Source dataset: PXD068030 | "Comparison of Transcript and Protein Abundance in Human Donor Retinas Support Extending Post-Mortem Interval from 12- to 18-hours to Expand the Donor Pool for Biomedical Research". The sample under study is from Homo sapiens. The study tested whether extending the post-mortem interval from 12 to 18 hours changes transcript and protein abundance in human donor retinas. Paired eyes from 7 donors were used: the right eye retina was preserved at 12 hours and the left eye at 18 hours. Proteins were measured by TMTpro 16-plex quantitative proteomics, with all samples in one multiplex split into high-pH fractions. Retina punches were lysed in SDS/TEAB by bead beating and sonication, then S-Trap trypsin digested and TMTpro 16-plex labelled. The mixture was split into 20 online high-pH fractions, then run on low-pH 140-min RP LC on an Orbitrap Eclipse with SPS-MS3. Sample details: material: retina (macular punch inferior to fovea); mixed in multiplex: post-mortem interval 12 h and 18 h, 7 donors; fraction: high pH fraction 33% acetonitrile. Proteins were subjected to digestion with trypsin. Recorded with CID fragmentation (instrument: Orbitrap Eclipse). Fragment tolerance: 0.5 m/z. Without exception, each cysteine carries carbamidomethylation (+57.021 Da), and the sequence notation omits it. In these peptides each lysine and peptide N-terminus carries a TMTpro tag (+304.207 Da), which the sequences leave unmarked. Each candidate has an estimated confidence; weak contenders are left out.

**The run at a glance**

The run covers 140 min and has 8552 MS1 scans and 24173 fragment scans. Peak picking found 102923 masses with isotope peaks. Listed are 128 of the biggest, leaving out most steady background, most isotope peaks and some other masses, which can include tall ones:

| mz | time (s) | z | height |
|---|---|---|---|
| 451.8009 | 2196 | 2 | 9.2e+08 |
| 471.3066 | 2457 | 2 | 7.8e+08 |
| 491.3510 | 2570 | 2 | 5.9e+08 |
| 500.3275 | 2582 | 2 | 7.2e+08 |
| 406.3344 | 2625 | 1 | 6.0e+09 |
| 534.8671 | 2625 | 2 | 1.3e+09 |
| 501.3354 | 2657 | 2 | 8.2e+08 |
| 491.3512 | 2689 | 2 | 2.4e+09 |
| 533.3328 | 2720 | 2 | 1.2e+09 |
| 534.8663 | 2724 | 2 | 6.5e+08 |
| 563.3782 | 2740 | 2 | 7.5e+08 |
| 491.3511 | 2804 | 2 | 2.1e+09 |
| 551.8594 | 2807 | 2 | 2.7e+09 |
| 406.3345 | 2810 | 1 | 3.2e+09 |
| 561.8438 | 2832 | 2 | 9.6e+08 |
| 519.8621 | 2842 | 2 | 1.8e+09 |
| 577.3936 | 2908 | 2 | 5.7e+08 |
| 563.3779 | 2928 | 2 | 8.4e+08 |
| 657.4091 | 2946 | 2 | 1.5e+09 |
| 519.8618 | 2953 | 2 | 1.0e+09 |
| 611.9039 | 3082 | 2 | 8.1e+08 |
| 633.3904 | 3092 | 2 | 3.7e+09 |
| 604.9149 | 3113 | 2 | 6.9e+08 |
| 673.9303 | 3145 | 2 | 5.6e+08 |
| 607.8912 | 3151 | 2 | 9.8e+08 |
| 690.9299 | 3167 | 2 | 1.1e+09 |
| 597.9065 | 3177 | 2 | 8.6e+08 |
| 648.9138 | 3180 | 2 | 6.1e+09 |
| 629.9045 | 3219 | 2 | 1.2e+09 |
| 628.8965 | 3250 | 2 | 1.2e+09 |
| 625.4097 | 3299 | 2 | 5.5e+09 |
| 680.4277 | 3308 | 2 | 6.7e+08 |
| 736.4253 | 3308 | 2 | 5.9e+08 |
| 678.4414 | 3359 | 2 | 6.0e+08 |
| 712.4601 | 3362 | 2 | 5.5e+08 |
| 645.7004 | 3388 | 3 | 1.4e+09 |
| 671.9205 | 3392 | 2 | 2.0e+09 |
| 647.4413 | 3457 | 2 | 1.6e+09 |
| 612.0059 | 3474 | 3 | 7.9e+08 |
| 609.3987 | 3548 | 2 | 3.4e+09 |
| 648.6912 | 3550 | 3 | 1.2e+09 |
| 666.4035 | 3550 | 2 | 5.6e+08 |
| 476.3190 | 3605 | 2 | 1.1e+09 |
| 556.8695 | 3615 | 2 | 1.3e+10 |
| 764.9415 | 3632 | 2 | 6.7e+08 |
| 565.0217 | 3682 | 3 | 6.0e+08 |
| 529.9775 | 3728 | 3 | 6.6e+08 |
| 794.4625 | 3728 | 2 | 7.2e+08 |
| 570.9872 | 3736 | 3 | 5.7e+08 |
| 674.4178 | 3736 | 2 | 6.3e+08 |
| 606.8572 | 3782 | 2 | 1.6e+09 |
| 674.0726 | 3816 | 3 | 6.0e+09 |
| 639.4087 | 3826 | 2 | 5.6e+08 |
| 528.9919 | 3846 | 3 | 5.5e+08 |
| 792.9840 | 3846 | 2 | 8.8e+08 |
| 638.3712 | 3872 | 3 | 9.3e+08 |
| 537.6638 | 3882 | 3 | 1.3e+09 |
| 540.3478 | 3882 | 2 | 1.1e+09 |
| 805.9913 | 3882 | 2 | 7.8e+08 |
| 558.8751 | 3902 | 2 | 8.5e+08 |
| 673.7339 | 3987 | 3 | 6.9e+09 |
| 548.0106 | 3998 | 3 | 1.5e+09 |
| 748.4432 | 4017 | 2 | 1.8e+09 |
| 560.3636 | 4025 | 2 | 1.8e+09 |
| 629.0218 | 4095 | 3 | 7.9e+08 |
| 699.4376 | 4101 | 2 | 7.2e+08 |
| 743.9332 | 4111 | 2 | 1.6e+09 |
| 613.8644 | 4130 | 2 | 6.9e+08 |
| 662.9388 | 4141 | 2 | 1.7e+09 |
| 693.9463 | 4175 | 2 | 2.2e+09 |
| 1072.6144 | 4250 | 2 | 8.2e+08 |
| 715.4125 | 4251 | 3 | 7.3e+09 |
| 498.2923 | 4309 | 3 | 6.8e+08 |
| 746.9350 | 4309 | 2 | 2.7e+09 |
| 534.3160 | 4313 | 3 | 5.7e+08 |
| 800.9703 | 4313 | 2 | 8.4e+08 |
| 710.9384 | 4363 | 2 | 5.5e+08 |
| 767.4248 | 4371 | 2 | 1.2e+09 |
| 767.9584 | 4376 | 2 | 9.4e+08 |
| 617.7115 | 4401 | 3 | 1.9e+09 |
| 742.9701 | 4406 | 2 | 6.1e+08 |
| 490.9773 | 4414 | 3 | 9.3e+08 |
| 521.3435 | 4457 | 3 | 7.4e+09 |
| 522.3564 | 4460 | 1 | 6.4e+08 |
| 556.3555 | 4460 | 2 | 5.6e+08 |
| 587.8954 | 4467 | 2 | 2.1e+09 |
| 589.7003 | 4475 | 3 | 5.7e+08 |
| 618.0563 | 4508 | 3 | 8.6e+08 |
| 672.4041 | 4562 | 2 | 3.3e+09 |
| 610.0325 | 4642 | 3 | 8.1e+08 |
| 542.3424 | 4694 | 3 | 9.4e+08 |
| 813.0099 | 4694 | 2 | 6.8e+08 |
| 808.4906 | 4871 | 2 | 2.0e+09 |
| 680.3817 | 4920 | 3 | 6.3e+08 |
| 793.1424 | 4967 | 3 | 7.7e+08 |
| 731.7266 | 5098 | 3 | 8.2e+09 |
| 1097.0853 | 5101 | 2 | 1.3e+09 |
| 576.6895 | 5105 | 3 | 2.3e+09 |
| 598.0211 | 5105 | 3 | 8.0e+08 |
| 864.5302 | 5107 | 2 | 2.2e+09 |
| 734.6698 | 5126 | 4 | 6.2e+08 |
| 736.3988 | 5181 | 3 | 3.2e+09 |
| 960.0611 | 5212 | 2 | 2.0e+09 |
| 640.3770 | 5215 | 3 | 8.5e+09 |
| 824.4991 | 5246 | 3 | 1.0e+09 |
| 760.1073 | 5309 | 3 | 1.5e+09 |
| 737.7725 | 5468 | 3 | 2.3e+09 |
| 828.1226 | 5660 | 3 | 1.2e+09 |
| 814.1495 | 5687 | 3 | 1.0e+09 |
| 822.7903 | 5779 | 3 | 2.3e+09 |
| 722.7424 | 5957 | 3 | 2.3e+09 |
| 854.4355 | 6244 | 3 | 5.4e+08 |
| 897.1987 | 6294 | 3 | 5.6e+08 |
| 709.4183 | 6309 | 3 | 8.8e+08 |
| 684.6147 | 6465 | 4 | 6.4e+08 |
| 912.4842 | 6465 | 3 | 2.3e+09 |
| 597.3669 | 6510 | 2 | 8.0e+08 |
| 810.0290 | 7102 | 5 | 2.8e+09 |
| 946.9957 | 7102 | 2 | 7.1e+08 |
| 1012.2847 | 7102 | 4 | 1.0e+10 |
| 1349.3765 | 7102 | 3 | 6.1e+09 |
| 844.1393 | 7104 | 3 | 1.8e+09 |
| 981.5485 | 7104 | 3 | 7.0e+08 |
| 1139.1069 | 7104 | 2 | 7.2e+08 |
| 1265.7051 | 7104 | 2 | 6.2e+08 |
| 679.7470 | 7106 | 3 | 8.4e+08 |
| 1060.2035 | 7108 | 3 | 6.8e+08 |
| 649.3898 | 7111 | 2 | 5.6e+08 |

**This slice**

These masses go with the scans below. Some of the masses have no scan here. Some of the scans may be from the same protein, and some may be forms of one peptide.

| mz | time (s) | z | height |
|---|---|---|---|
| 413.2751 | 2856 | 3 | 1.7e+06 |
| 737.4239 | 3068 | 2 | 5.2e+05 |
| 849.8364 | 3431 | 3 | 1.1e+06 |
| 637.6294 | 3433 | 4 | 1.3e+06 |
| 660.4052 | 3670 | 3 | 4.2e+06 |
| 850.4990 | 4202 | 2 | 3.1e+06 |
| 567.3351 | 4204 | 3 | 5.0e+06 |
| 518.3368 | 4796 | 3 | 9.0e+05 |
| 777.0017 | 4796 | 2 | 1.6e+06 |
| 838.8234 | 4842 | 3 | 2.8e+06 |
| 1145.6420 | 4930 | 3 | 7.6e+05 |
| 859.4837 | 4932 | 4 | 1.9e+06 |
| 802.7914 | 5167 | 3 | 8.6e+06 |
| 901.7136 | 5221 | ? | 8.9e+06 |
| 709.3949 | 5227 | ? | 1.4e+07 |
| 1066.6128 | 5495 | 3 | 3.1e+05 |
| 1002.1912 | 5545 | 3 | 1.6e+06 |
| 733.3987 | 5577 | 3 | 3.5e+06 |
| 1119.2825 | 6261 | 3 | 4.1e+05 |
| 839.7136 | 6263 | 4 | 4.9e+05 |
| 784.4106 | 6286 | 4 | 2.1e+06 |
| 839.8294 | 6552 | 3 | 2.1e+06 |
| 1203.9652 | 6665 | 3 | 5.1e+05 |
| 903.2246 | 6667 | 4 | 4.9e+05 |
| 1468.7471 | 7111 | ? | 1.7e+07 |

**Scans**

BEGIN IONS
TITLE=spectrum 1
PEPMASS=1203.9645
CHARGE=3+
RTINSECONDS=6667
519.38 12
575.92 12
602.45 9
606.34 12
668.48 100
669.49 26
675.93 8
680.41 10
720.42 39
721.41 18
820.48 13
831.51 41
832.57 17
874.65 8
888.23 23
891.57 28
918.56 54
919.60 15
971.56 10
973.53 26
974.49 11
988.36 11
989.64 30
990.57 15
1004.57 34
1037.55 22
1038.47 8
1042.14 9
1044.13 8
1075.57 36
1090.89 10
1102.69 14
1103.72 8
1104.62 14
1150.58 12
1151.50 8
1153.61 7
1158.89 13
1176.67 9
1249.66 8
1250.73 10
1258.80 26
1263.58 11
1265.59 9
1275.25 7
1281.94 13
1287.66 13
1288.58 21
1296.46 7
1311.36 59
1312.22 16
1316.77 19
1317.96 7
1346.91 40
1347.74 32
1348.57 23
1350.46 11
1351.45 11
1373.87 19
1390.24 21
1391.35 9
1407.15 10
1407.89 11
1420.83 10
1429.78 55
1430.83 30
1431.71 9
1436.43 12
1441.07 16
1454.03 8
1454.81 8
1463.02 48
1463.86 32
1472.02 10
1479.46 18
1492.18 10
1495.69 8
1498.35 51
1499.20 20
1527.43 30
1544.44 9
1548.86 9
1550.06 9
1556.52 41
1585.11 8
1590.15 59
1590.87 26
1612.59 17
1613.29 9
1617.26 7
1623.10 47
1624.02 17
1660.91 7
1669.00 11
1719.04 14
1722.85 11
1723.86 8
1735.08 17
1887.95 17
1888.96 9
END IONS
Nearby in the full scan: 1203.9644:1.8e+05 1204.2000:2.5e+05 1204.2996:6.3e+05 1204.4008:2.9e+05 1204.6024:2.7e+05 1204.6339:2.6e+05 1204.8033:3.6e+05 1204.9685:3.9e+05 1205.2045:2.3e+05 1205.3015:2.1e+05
Assigned peaks:
606.34	b3
668.48	y6
669.49	y6 isotope
720.42	b4
721.41	b4 isotope
831.51	y7
832.57	y7 isotope
918.56	y8
919.60	y8 isotope
971.56	y9-H2O
973.53	b7
974.49	b7 isotope
988.36	b17 2+
989.64	y9
990.57	y9 isotope
1102.69	y10
1103.72	y10 isotope
1104.62	b8
1287.66	y12
1311.36	b23 2+
1316.77	b10
1317.96	b10 isotope
1346.91	b24 2+
1390.24	b25 2+
1429.78	b11
1430.83	b11 isotope
1463.02	b26-H2O 2+
1472.02	b26 2+
1548.86	y14
1550.06	y14 isotope
1612.59	b29 2+
1669.00	b30 2+
1722.85	y16
1723.86	y16 isotope
1887.95	b16
1888.96	b16 isotope
Likeliest peptide: DSVNPGVMVLLGCGALSSTCGQLASYPLALVR [0.90]
Protein: Mitochondrial adenyl nucleotide antiporter SLC25A24 (SLC25A24, Q6NUK1)

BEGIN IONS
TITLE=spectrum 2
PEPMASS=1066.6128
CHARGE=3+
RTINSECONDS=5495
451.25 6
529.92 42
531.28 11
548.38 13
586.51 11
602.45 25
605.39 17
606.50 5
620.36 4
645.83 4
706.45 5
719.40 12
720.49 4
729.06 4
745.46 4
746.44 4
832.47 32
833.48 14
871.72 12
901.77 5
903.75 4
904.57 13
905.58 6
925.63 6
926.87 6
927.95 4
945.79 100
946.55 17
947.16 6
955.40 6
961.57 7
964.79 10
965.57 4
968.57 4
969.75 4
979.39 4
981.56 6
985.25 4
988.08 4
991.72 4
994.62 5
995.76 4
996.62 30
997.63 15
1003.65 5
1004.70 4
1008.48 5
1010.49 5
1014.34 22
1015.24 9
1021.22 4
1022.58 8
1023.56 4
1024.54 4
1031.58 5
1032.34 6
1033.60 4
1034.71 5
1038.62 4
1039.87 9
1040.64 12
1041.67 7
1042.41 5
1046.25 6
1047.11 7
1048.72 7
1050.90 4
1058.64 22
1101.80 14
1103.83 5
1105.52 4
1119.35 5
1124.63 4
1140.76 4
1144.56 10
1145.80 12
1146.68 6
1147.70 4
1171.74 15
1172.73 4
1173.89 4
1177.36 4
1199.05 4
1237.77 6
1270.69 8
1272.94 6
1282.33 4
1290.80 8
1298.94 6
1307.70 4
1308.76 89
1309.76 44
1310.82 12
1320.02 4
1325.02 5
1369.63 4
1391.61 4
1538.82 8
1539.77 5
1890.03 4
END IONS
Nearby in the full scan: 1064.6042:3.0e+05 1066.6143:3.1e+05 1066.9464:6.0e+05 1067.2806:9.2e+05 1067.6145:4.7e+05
Assigned peaks:
451.25	y1
529.92	y8 2+
531.28	b2 or y2-NH3
548.38	y2
586.51	y9 2+
602.45	b3
605.39	y3
606.50	y3 isotope
706.45	y4
871.72	b16 2+
904.57	y6
905.58	y6 isotope
925.63	b6
945.79	y16 2+
961.57	y7
964.79	b17 2+
996.62	b7
997.63	b7 isotope
1014.34	b18 2+
1040.64	y8-H2O
1058.64	y8
1101.80	y20 2+
1171.74	y9
1172.73	y9 isotope
1237.77	b10
1270.69	y10
1290.80	b11-H2O
1298.94	y24 2+
1308.76	b11
1309.76	b11 isotope
1890.03	y16
Likeliest peptide: LLAPPEAPGSAPPPAAWVIPGPTTGPK [0.99]
Protein: Calmodulin-regulated spectrin-associated protein 3 (CAMSAP3, Q9P1Y5)

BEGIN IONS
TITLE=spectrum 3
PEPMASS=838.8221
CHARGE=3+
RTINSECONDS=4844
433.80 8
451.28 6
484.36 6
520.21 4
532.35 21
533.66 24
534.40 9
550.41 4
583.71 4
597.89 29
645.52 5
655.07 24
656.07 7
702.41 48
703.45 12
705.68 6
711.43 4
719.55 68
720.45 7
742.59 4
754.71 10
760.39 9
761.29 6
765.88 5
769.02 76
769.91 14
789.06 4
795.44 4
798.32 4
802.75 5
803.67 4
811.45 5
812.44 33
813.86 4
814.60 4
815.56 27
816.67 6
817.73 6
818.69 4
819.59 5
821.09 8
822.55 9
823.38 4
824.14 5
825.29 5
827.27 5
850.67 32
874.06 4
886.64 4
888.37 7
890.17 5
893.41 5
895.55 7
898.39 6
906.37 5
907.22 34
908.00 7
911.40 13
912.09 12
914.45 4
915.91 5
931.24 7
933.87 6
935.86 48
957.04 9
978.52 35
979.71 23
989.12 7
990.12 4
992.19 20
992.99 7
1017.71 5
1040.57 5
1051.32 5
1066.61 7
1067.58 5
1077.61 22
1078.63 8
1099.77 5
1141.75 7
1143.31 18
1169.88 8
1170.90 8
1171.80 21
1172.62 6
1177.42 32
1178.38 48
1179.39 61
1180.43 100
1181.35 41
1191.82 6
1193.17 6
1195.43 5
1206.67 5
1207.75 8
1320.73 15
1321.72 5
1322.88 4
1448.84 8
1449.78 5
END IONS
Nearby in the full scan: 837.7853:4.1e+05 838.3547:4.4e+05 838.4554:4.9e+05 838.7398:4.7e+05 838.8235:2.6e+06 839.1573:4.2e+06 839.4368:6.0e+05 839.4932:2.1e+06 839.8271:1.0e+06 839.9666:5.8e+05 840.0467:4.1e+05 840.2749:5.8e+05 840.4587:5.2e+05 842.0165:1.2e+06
Assigned peaks:
532.35	y4
597.89	b5 2+
645.52	y5
655.07	b6 2+
702.41	y6
703.45	y6 isotope
719.55	b7 2+
760.39	b8-NH3 2+ or b8-H2O 2+
769.02	b8 2+
815.56	y7
816.67	y7 isotope
850.67	b9 2+
907.22	b10 2+
935.86	b11 2+
978.52	y8
979.71	y8 isotope
992.19	b12 2+
1040.57	b13 2+
1066.61	b4
1067.58	b4 isotope
1077.61	y9
1078.63	y9 isotope
1206.67	y10
1320.73	y11
1321.72	y11 isotope
1448.84	y12
1449.78	y12 isotope
Likeliest peptide: KETVQNEVYLGLPIFR [0.99]
Protein: Splicing factor YJU2 (YJU2, Q9BW85)

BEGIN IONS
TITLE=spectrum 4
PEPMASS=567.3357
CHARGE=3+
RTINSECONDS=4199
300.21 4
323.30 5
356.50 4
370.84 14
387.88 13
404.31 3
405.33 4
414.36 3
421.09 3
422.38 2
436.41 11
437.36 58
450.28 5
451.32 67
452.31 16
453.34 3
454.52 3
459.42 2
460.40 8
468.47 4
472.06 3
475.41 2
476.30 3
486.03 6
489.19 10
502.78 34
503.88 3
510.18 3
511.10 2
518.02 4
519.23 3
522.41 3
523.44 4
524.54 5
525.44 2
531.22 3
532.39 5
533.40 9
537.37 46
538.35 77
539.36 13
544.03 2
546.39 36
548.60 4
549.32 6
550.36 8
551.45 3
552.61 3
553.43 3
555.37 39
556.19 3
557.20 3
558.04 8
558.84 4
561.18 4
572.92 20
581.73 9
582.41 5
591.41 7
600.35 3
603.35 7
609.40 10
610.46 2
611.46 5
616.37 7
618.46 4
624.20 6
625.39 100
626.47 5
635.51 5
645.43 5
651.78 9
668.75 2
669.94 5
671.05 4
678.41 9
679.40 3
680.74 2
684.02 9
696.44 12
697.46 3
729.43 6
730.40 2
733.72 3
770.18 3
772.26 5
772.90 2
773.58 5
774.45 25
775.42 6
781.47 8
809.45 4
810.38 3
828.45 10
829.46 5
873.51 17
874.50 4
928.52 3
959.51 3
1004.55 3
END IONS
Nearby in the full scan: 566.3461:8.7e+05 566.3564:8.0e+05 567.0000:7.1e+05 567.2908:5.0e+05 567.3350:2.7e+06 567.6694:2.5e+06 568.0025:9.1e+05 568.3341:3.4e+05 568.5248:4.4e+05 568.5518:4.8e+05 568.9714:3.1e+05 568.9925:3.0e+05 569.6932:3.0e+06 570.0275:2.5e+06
Assigned peaks:
387.88	b4 2+
437.36	b5 2+
451.32	y1
452.31	y1 isotope
502.78	b6 2+
532.39	b2
537.37	b7-H2O 2+
538.35	y2
539.36	y2 isotope
546.39	b7 2+
572.92	b8-H2O 2+
581.73	b8 2+
591.41	y3-H2O
609.40	y3
610.46	y3 isotope
625.39	b9 2+
645.43	b3
678.41	y4-H2O
696.44	y4
697.46	y4 isotope
774.45	b4
775.42	b4 isotope
873.51	b5
874.50	b5 isotope
1004.55	b6
Likeliest peptide: NIIEVMSASK [0.99]
Protein: AP-3 complex subunit delta-1 (AP3D1, O14617)

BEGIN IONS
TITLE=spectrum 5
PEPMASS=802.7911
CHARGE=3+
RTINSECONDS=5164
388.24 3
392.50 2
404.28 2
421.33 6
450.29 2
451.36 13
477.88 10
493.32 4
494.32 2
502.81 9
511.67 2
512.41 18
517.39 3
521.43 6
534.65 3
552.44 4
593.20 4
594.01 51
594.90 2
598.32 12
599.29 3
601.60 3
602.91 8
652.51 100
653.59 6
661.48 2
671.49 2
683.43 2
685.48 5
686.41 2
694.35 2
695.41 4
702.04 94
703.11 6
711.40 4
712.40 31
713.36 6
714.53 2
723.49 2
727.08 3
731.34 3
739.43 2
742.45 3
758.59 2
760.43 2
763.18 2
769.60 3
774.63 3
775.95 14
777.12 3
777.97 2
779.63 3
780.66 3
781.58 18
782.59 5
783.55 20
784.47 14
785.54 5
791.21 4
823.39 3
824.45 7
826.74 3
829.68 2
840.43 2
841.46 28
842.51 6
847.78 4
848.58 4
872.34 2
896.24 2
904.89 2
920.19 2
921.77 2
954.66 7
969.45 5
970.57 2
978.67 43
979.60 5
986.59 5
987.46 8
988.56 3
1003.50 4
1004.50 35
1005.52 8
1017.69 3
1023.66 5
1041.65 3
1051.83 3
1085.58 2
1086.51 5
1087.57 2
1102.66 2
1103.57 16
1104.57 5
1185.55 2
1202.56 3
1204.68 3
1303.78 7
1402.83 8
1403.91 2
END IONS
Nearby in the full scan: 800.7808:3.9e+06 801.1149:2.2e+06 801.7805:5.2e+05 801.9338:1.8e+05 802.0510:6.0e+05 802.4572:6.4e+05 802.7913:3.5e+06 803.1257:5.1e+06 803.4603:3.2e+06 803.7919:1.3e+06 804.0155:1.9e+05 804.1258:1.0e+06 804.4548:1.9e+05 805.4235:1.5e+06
Assigned peaks:
404.28	b1
451.36	y1
477.88	b7 2+
502.81	y5 2+
512.41	b8-H2O 2+
517.39	b2
594.01	b9-H2O 2+
598.32	y2
599.29	y2 isotope
602.91	b9 2+
652.51	b10 2+
683.43	y8 2+
685.48	b4
686.41	b4 isotope
694.35	y3-H2O
695.41	y3-NH3
702.04	b11 2+
712.40	y3
713.36	y3 isotope
783.55	y10 2+ or b12 2+
841.46	y4
842.51	y4 isotope
954.66	b7
978.67	b15 2+
987.46	y5-NH3
988.56	y5-NH3 isotope
1004.50	y5
1005.52	y5 isotope
1023.66	b8-H2O
1041.65	b8
1085.58	y6-H2O
1086.51	y6-NH3
1087.57	y6-NH3 isotope
1103.57	y6
1104.57	y6 isotope
1202.56	y7
1204.68	b9
1303.78	b10
1402.83	b11
1403.91	b11 isotope
Likeliest peptide: VLPAVGISYVVYENM[+15.9949]K [0.99]
Protein: Mitochondrial adenyl nucleotide antiporter SLC25A24 (SLC25A24, Q6NUK1)

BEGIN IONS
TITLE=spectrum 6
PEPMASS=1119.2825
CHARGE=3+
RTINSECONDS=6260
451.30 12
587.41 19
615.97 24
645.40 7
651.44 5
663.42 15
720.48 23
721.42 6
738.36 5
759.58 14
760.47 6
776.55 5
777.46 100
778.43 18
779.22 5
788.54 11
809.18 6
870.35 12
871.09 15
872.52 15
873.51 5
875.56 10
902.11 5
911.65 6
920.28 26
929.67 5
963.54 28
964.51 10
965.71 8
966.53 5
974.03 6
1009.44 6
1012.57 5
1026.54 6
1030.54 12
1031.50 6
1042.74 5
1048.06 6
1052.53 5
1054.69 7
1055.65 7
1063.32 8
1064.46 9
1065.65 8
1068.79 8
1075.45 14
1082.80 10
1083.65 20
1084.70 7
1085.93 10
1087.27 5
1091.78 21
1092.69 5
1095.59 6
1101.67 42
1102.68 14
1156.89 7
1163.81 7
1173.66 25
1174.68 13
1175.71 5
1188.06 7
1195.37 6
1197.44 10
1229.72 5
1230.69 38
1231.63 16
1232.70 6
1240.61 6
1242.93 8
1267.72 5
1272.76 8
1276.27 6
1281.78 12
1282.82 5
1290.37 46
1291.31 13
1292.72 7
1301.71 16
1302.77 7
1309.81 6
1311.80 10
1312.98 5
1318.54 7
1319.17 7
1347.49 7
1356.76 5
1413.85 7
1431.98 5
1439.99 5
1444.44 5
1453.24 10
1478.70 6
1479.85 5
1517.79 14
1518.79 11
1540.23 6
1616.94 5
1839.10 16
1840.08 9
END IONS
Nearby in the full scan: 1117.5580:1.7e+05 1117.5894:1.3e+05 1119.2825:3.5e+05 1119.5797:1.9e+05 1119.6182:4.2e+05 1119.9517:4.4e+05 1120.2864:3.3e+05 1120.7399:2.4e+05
Assigned peaks:
451.30	y1
587.41	y8 2+
615.97	y9 2+
651.44	y10 2+
663.42	y3
720.48	y4
721.42	y4 isotope
759.58	b5 or y12 2+
777.46	y5
778.43	y5 isotope
809.18	y13 2+
870.35	b14 2+
872.52	b6
873.51	b6 isotope
902.11	y14 2+
920.28	b15 2+
929.67	b7
963.54	y6
964.51	y6 isotope
1012.57	b8-H2O
1030.54	b8
1031.50	b8 isotope
1083.65	b9-H2O
1101.67	b9
1102.68	b9 isotope
1163.81	y19 2+
1173.66	y8
1174.68	y8 isotope
1197.44	b21 2+
1230.69	y9
1231.63	y9 isotope
1290.37	b22 2+
1301.71	y10
1302.77	y10 isotope
1309.81	b23-H2O 2+
1311.80	b11
1312.98	b11 isotope
1453.24	b26 2+
1517.79	y12
1518.79	y12 isotope
1616.94	y13
1839.10	b15
1840.08	b15 isotope
Likeliest peptide: VQLGGLGTAPLNQWVSEAGPLWGGPDK [0.99]
Protein: GRB10-interacting GYF protein 1 (GIGYF1, O75420)

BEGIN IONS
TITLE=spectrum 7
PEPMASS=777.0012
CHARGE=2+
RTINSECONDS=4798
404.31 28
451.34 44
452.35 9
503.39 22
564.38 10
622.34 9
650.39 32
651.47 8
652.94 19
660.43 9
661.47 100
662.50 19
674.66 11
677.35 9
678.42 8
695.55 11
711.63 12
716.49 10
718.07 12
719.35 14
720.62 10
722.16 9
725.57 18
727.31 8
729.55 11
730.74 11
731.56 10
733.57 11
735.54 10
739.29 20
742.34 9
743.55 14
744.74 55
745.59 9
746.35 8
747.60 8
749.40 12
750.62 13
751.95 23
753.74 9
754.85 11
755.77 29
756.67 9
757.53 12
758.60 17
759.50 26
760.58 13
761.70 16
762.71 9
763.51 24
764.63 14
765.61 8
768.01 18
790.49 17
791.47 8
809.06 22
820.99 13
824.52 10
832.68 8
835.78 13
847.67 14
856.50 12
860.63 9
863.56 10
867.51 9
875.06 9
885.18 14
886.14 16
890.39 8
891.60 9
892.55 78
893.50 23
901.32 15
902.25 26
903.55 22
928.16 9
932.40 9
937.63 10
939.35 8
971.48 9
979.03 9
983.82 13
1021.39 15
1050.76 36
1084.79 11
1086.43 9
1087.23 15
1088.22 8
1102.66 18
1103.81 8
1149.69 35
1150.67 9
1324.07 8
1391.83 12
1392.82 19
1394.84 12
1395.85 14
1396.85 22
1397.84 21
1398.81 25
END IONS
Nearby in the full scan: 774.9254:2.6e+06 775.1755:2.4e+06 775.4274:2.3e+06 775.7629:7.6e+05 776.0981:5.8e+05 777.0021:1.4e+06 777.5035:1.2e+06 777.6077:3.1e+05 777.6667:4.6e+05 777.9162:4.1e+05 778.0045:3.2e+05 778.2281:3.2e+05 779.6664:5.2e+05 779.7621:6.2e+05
Assigned peaks:
404.31	b1
451.34	y1
452.35	y1 isotope
503.39	b2
564.38	y2
622.34	a3
650.39	b3
651.47	b3 isotope
661.47	y3
662.50	y3 isotope
763.51	b4
764.63	b4 isotope
768.01	prec-H2O 2+
790.49	y4
791.47	y4 isotope
892.55	b5
893.50	b5 isotope
903.55	y5
1050.76	y6
1102.66	b7
1103.81	b7 isotope
1149.69	y7
1150.67	y7 isotope
Likeliest peptide: VVFLEPLK [0.99]
Protein: Amphoterin-induced protein 2 (AMIGO2, Q86SJ2)

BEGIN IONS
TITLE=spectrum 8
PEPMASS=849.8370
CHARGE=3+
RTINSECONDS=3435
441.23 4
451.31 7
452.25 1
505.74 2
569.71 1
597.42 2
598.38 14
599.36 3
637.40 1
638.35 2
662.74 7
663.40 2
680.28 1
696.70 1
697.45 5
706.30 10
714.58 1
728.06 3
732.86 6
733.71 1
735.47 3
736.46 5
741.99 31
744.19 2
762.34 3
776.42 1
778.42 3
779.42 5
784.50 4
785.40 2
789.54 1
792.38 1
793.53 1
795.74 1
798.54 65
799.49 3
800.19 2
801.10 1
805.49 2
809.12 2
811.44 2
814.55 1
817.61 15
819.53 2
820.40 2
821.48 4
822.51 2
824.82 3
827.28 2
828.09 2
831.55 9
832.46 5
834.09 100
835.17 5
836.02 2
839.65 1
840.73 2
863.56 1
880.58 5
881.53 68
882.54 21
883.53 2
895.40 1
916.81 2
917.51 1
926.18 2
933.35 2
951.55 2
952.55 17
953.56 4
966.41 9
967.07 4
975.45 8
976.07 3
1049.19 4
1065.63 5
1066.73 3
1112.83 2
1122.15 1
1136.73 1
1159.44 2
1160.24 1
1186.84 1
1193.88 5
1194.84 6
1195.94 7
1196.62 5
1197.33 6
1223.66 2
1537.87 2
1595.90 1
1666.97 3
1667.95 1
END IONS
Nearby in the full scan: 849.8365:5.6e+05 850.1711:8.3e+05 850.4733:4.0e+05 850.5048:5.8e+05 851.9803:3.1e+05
Assigned peaks:
441.23	y5 2+
451.31	y1
452.25	y1 isotope
598.38	y2
599.36	y2 isotope
697.45	y3
706.30	b9 2+
741.99	b10 2+
784.50	y4
798.54	b11 2+
821.48	b2-NH3
822.51	b2-NH3 isotope
834.09	b12 2+
881.53	y5
926.18	b14 2+
952.55	y6
953.56	y6 isotope
966.41	b15-H2O 2+
975.45	b15 2+
1049.19	b16 2+
1065.63	y7
1066.73	y7 isotope
1136.73	y8
1537.87	y13
1666.97	b12
1667.95	b12 isotope
Likeliest peptide: KTTAAGGESALAPSVFK [0.99]
Protein: Microtubule-associated protein 2 (MAP2, P11137)

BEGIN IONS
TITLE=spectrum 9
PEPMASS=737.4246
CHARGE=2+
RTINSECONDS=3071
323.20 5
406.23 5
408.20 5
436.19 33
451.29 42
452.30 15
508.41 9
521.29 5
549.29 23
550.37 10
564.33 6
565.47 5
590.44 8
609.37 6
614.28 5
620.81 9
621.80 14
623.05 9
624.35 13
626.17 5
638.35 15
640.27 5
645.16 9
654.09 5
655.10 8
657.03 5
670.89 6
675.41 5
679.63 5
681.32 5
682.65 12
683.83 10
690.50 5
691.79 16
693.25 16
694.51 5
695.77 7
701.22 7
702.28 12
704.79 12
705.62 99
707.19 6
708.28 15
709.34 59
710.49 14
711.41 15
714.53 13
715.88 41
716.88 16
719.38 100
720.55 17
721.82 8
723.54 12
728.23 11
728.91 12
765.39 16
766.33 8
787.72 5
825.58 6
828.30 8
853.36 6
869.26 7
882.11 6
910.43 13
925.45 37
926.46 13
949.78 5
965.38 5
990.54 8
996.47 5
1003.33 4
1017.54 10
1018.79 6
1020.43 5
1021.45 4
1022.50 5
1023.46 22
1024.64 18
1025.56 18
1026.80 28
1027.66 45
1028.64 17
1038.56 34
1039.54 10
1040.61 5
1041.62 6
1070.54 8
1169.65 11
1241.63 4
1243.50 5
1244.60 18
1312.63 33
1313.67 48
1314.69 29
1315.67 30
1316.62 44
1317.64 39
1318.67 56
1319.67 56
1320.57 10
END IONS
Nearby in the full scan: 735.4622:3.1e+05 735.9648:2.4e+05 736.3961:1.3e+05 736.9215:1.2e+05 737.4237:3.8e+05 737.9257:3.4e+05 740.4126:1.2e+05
Assigned peaks:
408.20	a1
436.19	b1
451.29	y1
452.30	y1 isotope
521.29	a2
549.29	b2
550.37	b2 isotope
564.33	y2
681.32	a3
690.50	y4-H2O
708.28	y4
709.34	b3
710.49	b3 isotope
765.39	y5
853.36	b5
910.43	b6
925.45	y6
926.46	y6 isotope
1023.46	b7
1024.64	b7 isotope
1038.56	y7
1039.54	y7 isotope
Likeliest peptide: MICGSGLK [0.99]
Protein: Acetyl-CoA acetyltransferase, cytosolic (ACAT2, Q9BWD1)

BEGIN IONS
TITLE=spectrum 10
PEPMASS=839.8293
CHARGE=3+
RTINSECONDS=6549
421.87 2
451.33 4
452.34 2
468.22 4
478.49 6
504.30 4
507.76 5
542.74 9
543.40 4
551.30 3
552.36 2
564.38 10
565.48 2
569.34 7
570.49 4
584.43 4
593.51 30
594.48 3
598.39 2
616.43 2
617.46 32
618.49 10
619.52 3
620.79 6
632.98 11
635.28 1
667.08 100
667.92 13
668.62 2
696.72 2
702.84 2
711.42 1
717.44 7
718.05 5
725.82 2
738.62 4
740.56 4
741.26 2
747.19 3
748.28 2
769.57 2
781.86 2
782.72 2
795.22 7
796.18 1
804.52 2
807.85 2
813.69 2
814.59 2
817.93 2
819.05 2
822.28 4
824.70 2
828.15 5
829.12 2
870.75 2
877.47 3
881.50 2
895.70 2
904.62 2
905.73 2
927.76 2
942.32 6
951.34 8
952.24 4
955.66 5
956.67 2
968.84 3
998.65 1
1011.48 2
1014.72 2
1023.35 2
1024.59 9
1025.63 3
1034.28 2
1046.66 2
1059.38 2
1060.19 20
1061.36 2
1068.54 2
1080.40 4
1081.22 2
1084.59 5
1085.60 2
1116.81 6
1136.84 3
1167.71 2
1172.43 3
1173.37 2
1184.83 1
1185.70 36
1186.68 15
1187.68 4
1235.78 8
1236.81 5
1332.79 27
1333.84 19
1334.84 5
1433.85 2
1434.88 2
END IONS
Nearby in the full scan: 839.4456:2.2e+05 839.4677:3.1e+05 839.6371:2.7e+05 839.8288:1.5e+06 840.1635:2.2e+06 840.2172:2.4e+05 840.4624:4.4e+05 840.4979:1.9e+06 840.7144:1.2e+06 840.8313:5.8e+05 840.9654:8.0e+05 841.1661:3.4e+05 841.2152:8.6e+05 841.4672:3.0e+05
Assigned peaks:
504.30	b2
542.74	b7 2+
543.40	y5
593.51	b8 2+
617.46	b3
667.08	y13 2+
717.44	y14 2+
951.34	y18 2+
955.66	b6
956.67	b6 isotope
1024.59	y10
1025.63	y10 isotope
1084.59	b7
1085.60	b7 isotope
1136.84	b19 2+
1185.70	b8
1186.68	b8 isotope
1235.78	y12
1236.81	y12 isotope
1332.79	y13
1333.84	y13 isotope
1433.85	y14
Likeliest peptide: QALPQLETPPNPSALLALLAR [0.99]
Protein: Calmodulin-regulated spectrin-associated protein 3 (CAMSAP3, Q9P1Y5)

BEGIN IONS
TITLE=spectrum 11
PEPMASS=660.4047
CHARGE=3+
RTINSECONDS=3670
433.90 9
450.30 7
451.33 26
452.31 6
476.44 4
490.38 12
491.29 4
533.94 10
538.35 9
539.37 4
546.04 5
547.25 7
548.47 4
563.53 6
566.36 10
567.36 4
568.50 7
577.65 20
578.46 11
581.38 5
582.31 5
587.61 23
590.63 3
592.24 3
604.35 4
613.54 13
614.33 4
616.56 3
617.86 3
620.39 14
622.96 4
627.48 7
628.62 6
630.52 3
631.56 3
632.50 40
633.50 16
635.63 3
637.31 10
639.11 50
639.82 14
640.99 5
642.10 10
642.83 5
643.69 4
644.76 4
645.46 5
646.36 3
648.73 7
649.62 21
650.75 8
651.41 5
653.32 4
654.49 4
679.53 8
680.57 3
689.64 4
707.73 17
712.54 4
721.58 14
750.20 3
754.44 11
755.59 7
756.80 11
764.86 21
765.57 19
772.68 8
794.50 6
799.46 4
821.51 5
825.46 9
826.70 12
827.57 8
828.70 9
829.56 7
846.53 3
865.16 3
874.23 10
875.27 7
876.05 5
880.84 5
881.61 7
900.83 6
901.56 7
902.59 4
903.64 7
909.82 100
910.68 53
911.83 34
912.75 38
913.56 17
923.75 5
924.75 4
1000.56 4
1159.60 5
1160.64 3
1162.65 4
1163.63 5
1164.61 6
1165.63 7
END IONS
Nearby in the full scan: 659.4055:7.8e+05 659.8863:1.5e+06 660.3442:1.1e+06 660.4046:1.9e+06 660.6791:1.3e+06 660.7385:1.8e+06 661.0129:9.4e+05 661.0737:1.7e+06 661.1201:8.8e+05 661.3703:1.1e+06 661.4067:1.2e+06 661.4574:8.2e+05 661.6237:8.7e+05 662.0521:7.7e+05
Assigned peaks:
433.90	b2 2+
451.33	y1
452.31	y1 isotope
490.38	b3 2+
533.94	b4 2+
566.36	y2
567.36	y2 isotope
577.65	b5 2+
642.10	b6-H2O 2+
679.53	y3
680.57	y3 isotope
707.73	b7 2+
764.86	b8 2+
826.70	y4
827.57	y4 isotope
1000.56	y6
Likeliest peptide: KELSSFIDK [0.99]
Protein: Vitamin D-binding protein (GC, P02774)

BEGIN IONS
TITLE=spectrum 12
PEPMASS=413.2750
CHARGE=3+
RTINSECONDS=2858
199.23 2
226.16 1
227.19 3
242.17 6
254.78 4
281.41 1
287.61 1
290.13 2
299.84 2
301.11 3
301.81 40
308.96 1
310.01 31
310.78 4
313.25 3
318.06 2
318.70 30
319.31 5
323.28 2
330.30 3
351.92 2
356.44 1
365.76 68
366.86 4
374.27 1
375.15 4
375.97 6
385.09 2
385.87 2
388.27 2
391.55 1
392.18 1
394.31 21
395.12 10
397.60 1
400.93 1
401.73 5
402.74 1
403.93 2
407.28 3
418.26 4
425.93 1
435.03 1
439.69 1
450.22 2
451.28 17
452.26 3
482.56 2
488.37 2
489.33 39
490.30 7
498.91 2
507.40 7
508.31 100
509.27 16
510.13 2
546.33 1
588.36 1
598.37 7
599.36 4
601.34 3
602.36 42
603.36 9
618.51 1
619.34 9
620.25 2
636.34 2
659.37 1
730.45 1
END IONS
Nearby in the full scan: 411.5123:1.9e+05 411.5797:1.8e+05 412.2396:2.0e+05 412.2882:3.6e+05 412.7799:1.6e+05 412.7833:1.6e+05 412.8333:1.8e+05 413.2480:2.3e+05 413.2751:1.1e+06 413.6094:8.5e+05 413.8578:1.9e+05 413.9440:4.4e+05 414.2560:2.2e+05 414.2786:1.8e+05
Assigned peaks:
301.81	b3 2+
318.70	y4 2+
365.76	b5 2+
394.31	b6 2+
418.26	b1
451.28	y1
452.26	y1 isotope
508.31	y2
509.27	y2 isotope
602.36	b3
603.36	b3 isotope
619.34	y4-NH3
620.25	y4-NH3 isotope
636.34	y4
Likeliest peptide: ILAAGGK [0.65]; or ILAGAGK [0.15]; or something else [0.20]
Protein: TBC1 domain family member 31 (TBC1D31, Q96DN5), if the peptide is right

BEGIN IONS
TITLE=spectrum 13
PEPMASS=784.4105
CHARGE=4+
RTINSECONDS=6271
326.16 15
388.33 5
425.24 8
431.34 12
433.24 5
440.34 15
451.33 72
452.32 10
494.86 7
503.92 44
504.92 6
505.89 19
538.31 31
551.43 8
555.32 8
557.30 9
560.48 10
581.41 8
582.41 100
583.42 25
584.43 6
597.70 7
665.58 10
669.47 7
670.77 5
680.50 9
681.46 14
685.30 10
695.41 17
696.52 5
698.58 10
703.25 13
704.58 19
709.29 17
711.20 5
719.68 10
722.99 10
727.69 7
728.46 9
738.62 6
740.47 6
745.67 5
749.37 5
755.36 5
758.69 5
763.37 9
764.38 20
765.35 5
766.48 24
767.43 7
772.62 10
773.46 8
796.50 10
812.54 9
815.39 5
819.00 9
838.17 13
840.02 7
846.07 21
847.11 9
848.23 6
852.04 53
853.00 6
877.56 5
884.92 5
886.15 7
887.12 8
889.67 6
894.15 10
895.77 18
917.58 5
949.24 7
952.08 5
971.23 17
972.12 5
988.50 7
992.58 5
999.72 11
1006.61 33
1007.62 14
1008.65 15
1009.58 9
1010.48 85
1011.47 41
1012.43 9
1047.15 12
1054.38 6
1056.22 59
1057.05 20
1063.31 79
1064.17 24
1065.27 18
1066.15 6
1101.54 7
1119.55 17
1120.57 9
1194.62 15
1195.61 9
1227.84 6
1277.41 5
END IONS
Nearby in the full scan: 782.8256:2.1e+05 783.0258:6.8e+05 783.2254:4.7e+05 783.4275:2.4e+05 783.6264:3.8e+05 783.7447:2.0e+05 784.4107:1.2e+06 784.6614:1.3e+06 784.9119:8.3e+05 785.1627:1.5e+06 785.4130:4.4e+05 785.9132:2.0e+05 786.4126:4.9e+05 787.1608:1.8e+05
Assigned peaks:
433.24	b1
451.33	y1
452.32	y1 isotope
503.92	y6 2+
560.48	y7 2+
582.41	y2
583.42	y2 isotope
681.46	y3
695.41	b3
696.52	b3 isotope
764.38	b4-H2O
796.50	y4
812.54	b12 2+
840.02	y13-H2O 2+
971.23	y15 2+
988.50	y6-H2O
992.58	b6-H2O
999.72	b16-H2O 2+
1006.61	y6
1007.62	y6 isotope
1008.65	b16 2+
1010.48	b6
1011.47	b6 isotope
1056.22	b17-H2O 2+
1063.31	y17 2+
1119.55	y7 or y18-H2O 2+
1194.62	b8
1195.61	b8 isotope
Likeliest peptide: QFDSPMPSPFQGGSFTLPLDVMK [0.99]
Protein: Microtubule-associated protein 2 (MAP2, P11137)

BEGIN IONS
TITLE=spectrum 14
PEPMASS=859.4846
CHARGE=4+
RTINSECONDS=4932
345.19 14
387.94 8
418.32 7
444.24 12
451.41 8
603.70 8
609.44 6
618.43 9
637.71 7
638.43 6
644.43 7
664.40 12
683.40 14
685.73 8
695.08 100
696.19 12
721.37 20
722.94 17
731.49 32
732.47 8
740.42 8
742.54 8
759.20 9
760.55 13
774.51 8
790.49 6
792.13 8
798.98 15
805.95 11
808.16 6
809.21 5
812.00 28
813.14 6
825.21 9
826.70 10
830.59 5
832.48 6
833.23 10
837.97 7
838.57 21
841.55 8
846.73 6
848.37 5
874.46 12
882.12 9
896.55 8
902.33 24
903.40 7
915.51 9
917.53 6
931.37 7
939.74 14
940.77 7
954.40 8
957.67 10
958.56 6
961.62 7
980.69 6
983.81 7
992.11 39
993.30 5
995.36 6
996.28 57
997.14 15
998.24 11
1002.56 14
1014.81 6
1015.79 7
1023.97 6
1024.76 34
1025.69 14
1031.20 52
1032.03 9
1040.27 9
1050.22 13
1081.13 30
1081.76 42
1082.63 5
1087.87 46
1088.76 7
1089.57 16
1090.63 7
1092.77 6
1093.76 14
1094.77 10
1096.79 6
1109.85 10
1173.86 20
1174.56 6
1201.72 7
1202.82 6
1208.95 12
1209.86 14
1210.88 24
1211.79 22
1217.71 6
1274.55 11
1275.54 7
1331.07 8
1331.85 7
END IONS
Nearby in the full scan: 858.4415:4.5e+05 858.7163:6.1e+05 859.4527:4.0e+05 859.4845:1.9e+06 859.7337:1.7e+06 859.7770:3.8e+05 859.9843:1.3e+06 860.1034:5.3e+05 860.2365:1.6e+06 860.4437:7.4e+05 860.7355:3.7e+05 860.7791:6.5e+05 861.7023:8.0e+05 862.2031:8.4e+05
Assigned peaks:
345.19	y3
418.32	b1
444.24	y4
618.43	b3
644.43	y6
722.94	y14 2+
731.49	b4
732.47	b4 isotope
825.21	b9 2+
874.46	y8
882.12	b10 2+
902.33	y22 3+
939.74	b11 2+ or b6-NH3
996.28	b12 2+
1002.56	y9
1023.97	y19 2+
1024.76	b13 2+
1081.13	b14 2+
1089.57	y10
1090.63	y10 isotope
1109.85	b15 2+
1173.86	b16 2+
1217.71	y11
1274.55	y12
1275.54	y12 isotope
Likeliest peptide: ISILPQKPYNDIGIGQSQDDSIVGLR [0.99]
Protein: Rap guanine nucleotide exchange factor 2 (RAPGEF2, Q9Y4G8)

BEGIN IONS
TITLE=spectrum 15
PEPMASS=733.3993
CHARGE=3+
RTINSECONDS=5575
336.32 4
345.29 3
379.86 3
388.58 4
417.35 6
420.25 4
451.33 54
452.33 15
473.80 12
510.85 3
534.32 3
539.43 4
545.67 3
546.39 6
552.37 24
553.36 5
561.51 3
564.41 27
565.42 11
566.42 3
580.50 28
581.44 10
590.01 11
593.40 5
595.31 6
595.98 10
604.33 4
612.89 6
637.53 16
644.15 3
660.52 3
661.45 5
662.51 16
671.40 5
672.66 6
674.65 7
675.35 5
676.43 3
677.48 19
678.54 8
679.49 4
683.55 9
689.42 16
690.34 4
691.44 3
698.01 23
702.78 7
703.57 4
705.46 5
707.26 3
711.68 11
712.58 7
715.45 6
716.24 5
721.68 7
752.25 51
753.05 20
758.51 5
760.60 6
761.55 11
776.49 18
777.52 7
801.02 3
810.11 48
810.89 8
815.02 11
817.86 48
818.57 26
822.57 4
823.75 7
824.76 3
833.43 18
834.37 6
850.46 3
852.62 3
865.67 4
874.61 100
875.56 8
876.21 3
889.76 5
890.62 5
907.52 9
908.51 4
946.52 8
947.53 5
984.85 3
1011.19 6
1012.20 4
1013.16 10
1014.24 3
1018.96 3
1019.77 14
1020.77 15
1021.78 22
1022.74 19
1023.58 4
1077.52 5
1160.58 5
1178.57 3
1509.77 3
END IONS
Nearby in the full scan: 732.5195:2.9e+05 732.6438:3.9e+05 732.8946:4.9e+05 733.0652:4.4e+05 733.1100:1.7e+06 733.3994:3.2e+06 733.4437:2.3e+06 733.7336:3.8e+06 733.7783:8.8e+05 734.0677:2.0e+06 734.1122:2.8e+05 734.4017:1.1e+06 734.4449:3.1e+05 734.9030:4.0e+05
Assigned peaks:
420.25	b1
451.33	y1
452.33	y1 isotope
473.80	b6 2+
534.32	y2-H2O
539.43	b7 2+
552.37	y2
553.36	y2 isotope
561.51	y7 2+
590.01	b8 2+
604.33	b3
637.53	b9-H2O 2+
671.40	y3-H2O
683.55	y9 2+
689.42	y3
690.34	y3 isotope
711.68	b10 2+
758.51	y4-H2O
776.49	y4
777.52	y4 isotope
815.02	b12-H2O 2+
833.43	b5 or y12 2+
874.61	b13 2+
907.52	y5
908.51	y5 isotope
946.52	b6
947.53	b6 isotope
1020.77	y6
1077.52	b7
1160.58	b8-H2O
1178.57	b8
1509.77	b11
Likeliest peptide: DLANDIMTLMSHTK [0.99]
Protein: AP-3 complex subunit delta-1 (AP3D1, O14617)

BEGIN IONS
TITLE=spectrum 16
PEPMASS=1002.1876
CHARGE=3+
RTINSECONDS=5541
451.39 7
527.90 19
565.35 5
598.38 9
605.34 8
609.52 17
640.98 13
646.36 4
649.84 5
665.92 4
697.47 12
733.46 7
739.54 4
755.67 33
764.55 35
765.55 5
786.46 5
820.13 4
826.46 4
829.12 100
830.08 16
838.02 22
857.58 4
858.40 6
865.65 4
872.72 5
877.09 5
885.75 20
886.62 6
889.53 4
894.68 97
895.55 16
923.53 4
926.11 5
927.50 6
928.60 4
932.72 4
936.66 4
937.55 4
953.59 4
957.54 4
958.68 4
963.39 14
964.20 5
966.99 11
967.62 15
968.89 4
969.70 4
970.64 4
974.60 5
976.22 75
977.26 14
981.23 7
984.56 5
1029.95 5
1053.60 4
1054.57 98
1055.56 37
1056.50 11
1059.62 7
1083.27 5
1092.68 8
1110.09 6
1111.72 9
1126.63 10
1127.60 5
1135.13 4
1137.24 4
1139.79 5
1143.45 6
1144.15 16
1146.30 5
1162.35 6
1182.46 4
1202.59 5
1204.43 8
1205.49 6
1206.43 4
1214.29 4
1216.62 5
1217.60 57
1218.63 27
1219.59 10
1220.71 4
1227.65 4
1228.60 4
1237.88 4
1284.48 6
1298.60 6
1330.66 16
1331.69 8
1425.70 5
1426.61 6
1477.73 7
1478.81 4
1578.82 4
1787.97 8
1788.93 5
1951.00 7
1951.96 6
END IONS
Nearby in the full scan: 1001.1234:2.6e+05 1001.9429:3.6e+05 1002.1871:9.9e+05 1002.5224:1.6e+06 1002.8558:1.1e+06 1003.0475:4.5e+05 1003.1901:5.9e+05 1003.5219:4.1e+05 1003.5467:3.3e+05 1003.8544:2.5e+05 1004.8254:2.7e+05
Assigned peaks:
451.39	y1
527.90	y6 2+
565.35	b2
598.38	y2
609.52	y7 2+
640.98	b11-H2O 2+
649.84	b11 2+
665.92	y8 2+
697.47	y3
755.67	b13-H2O 2+
764.55	b13 2+
826.46	y4
829.12	b14-H2O 2+
838.02	b14 2+
885.75	b15-H2O 2+
889.53	y12 2+
894.68	b15 2+
927.50	b6
928.60	b6 isotope
957.54	y5
976.22	b16 2+
1054.57	y6
1126.63	b9
1127.60	b9 isotope
1217.60	y7
1218.63	y7 isotope
1227.65	b10
1228.60	b10 isotope
1298.60	b11
1330.66	y8
1331.69	y8 isotope
1477.73	y9
1478.81	y9 isotope
1578.82	y10
1787.97	b15
1788.93	b15 isotope
1951.00	b16
1951.96	b16 isotope
Likeliest peptide: FISGSMAGATAQTFIYPMEVM[+15.9949]K [0.99]
Protein: Mitochondrial adenyl nucleotide antiporter SLC25A24 (SLC25A24, Q6NUK1)

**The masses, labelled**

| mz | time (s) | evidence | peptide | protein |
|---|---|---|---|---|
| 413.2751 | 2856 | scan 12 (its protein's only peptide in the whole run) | ILAAGGK (uncertain) | TBC1D31, if the peptide is right (rests on one peptide) |
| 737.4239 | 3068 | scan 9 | MICGSGLK | ACAT2 |
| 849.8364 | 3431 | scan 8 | KTTAAGGESALAPSVFK | MAP2 |
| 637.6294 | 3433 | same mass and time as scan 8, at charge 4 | KTTAAGGESALAPSVFK | MAP2 |
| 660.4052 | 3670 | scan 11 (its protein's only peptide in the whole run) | KELSSFIDK | GC (rests on one peptide) |
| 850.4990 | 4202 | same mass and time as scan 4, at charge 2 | NIIEVMSASK | AP3D1 |
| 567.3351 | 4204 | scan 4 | NIIEVMSASK | AP3D1 |
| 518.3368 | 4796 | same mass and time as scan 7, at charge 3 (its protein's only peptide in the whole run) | VVFLEPLK | AMIGO2 (rests on one peptide) |
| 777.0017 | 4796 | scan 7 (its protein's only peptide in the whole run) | VVFLEPLK | AMIGO2 (rests on one peptide) |
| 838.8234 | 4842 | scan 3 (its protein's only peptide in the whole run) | KETVQNEVYLGLPIFR | YJU2 (rests on one peptide) |
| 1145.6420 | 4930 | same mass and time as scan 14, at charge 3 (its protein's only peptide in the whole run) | ISILPQKPYNDIGIGQSQDDSIVGLR | RAPGEF2 (rests on one peptide) |
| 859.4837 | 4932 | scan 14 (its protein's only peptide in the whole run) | ISILPQKPYNDIGIGQSQDDSIVGLR | RAPGEF2 (rests on one peptide) |
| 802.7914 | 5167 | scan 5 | VLPAVGISYVVYENM[+15.9949]K | SLC25A24 |
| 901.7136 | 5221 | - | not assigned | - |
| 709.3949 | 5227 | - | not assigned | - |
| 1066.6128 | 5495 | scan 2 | LLAPPEAPGSAPPPAAWVIPGPTTGPK | CAMSAP3 |
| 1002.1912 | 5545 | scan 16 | FISGSMAGATAQTFIYPMEVM[+15.9949]K | SLC25A24 |
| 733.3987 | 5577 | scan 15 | DLANDIMTLMSHTK | AP3D1 |
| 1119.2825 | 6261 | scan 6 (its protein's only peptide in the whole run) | VQLGGLGTAPLNQWVSEAGPLWGGPDK | GIGYF1 (rests on one peptide) |
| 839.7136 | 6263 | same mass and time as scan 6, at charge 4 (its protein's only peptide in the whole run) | VQLGGLGTAPLNQWVSEAGPLWGGPDK | GIGYF1 (rests on one peptide) |
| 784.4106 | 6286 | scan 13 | QFDSPMPSPFQGGSFTLPLDVMK | MAP2 |
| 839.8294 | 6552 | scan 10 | QALPQLETPPNPSALLALLAR | CAMSAP3 |
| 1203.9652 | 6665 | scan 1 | DSVNPGVMVLLGCGALSSTCGQLASYPLALVR | SLC25A24 |
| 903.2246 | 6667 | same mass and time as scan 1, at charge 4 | DSVNPGVMVLLGCGALSSTCGQLASYPLALVR | SLC25A24 |
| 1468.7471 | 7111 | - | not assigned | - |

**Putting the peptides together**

- Scans 1, 5 and 16: 3 peptides of Mitochondrial adenyl nucleotide antiporter SLC25A24 (SLC25A24, Q6NUK1). These scans cover residues 292-313, 379-410 and 454-469 of its 477 residues.
- Scans 2 and 10: 2 peptides of Calmodulin-regulated spectrin-associated protein 3 (CAMSAP3, Q9P1Y5). These scans cover residues 90-110 and 727-753 of its 1249 residues.
- Scans 4 and 15: 2 peptides of AP-3 complex subunit delta-1 (AP3D1, O14617). These scans cover residues 78-87 and 146-159 of its 1153 residues.
- Scans 8 and 13: 2 peptides of Microtubule-associated protein 2 (MAP2, P11137). These scans cover residues 308-330 and 1505-1521 of its 1827 residues.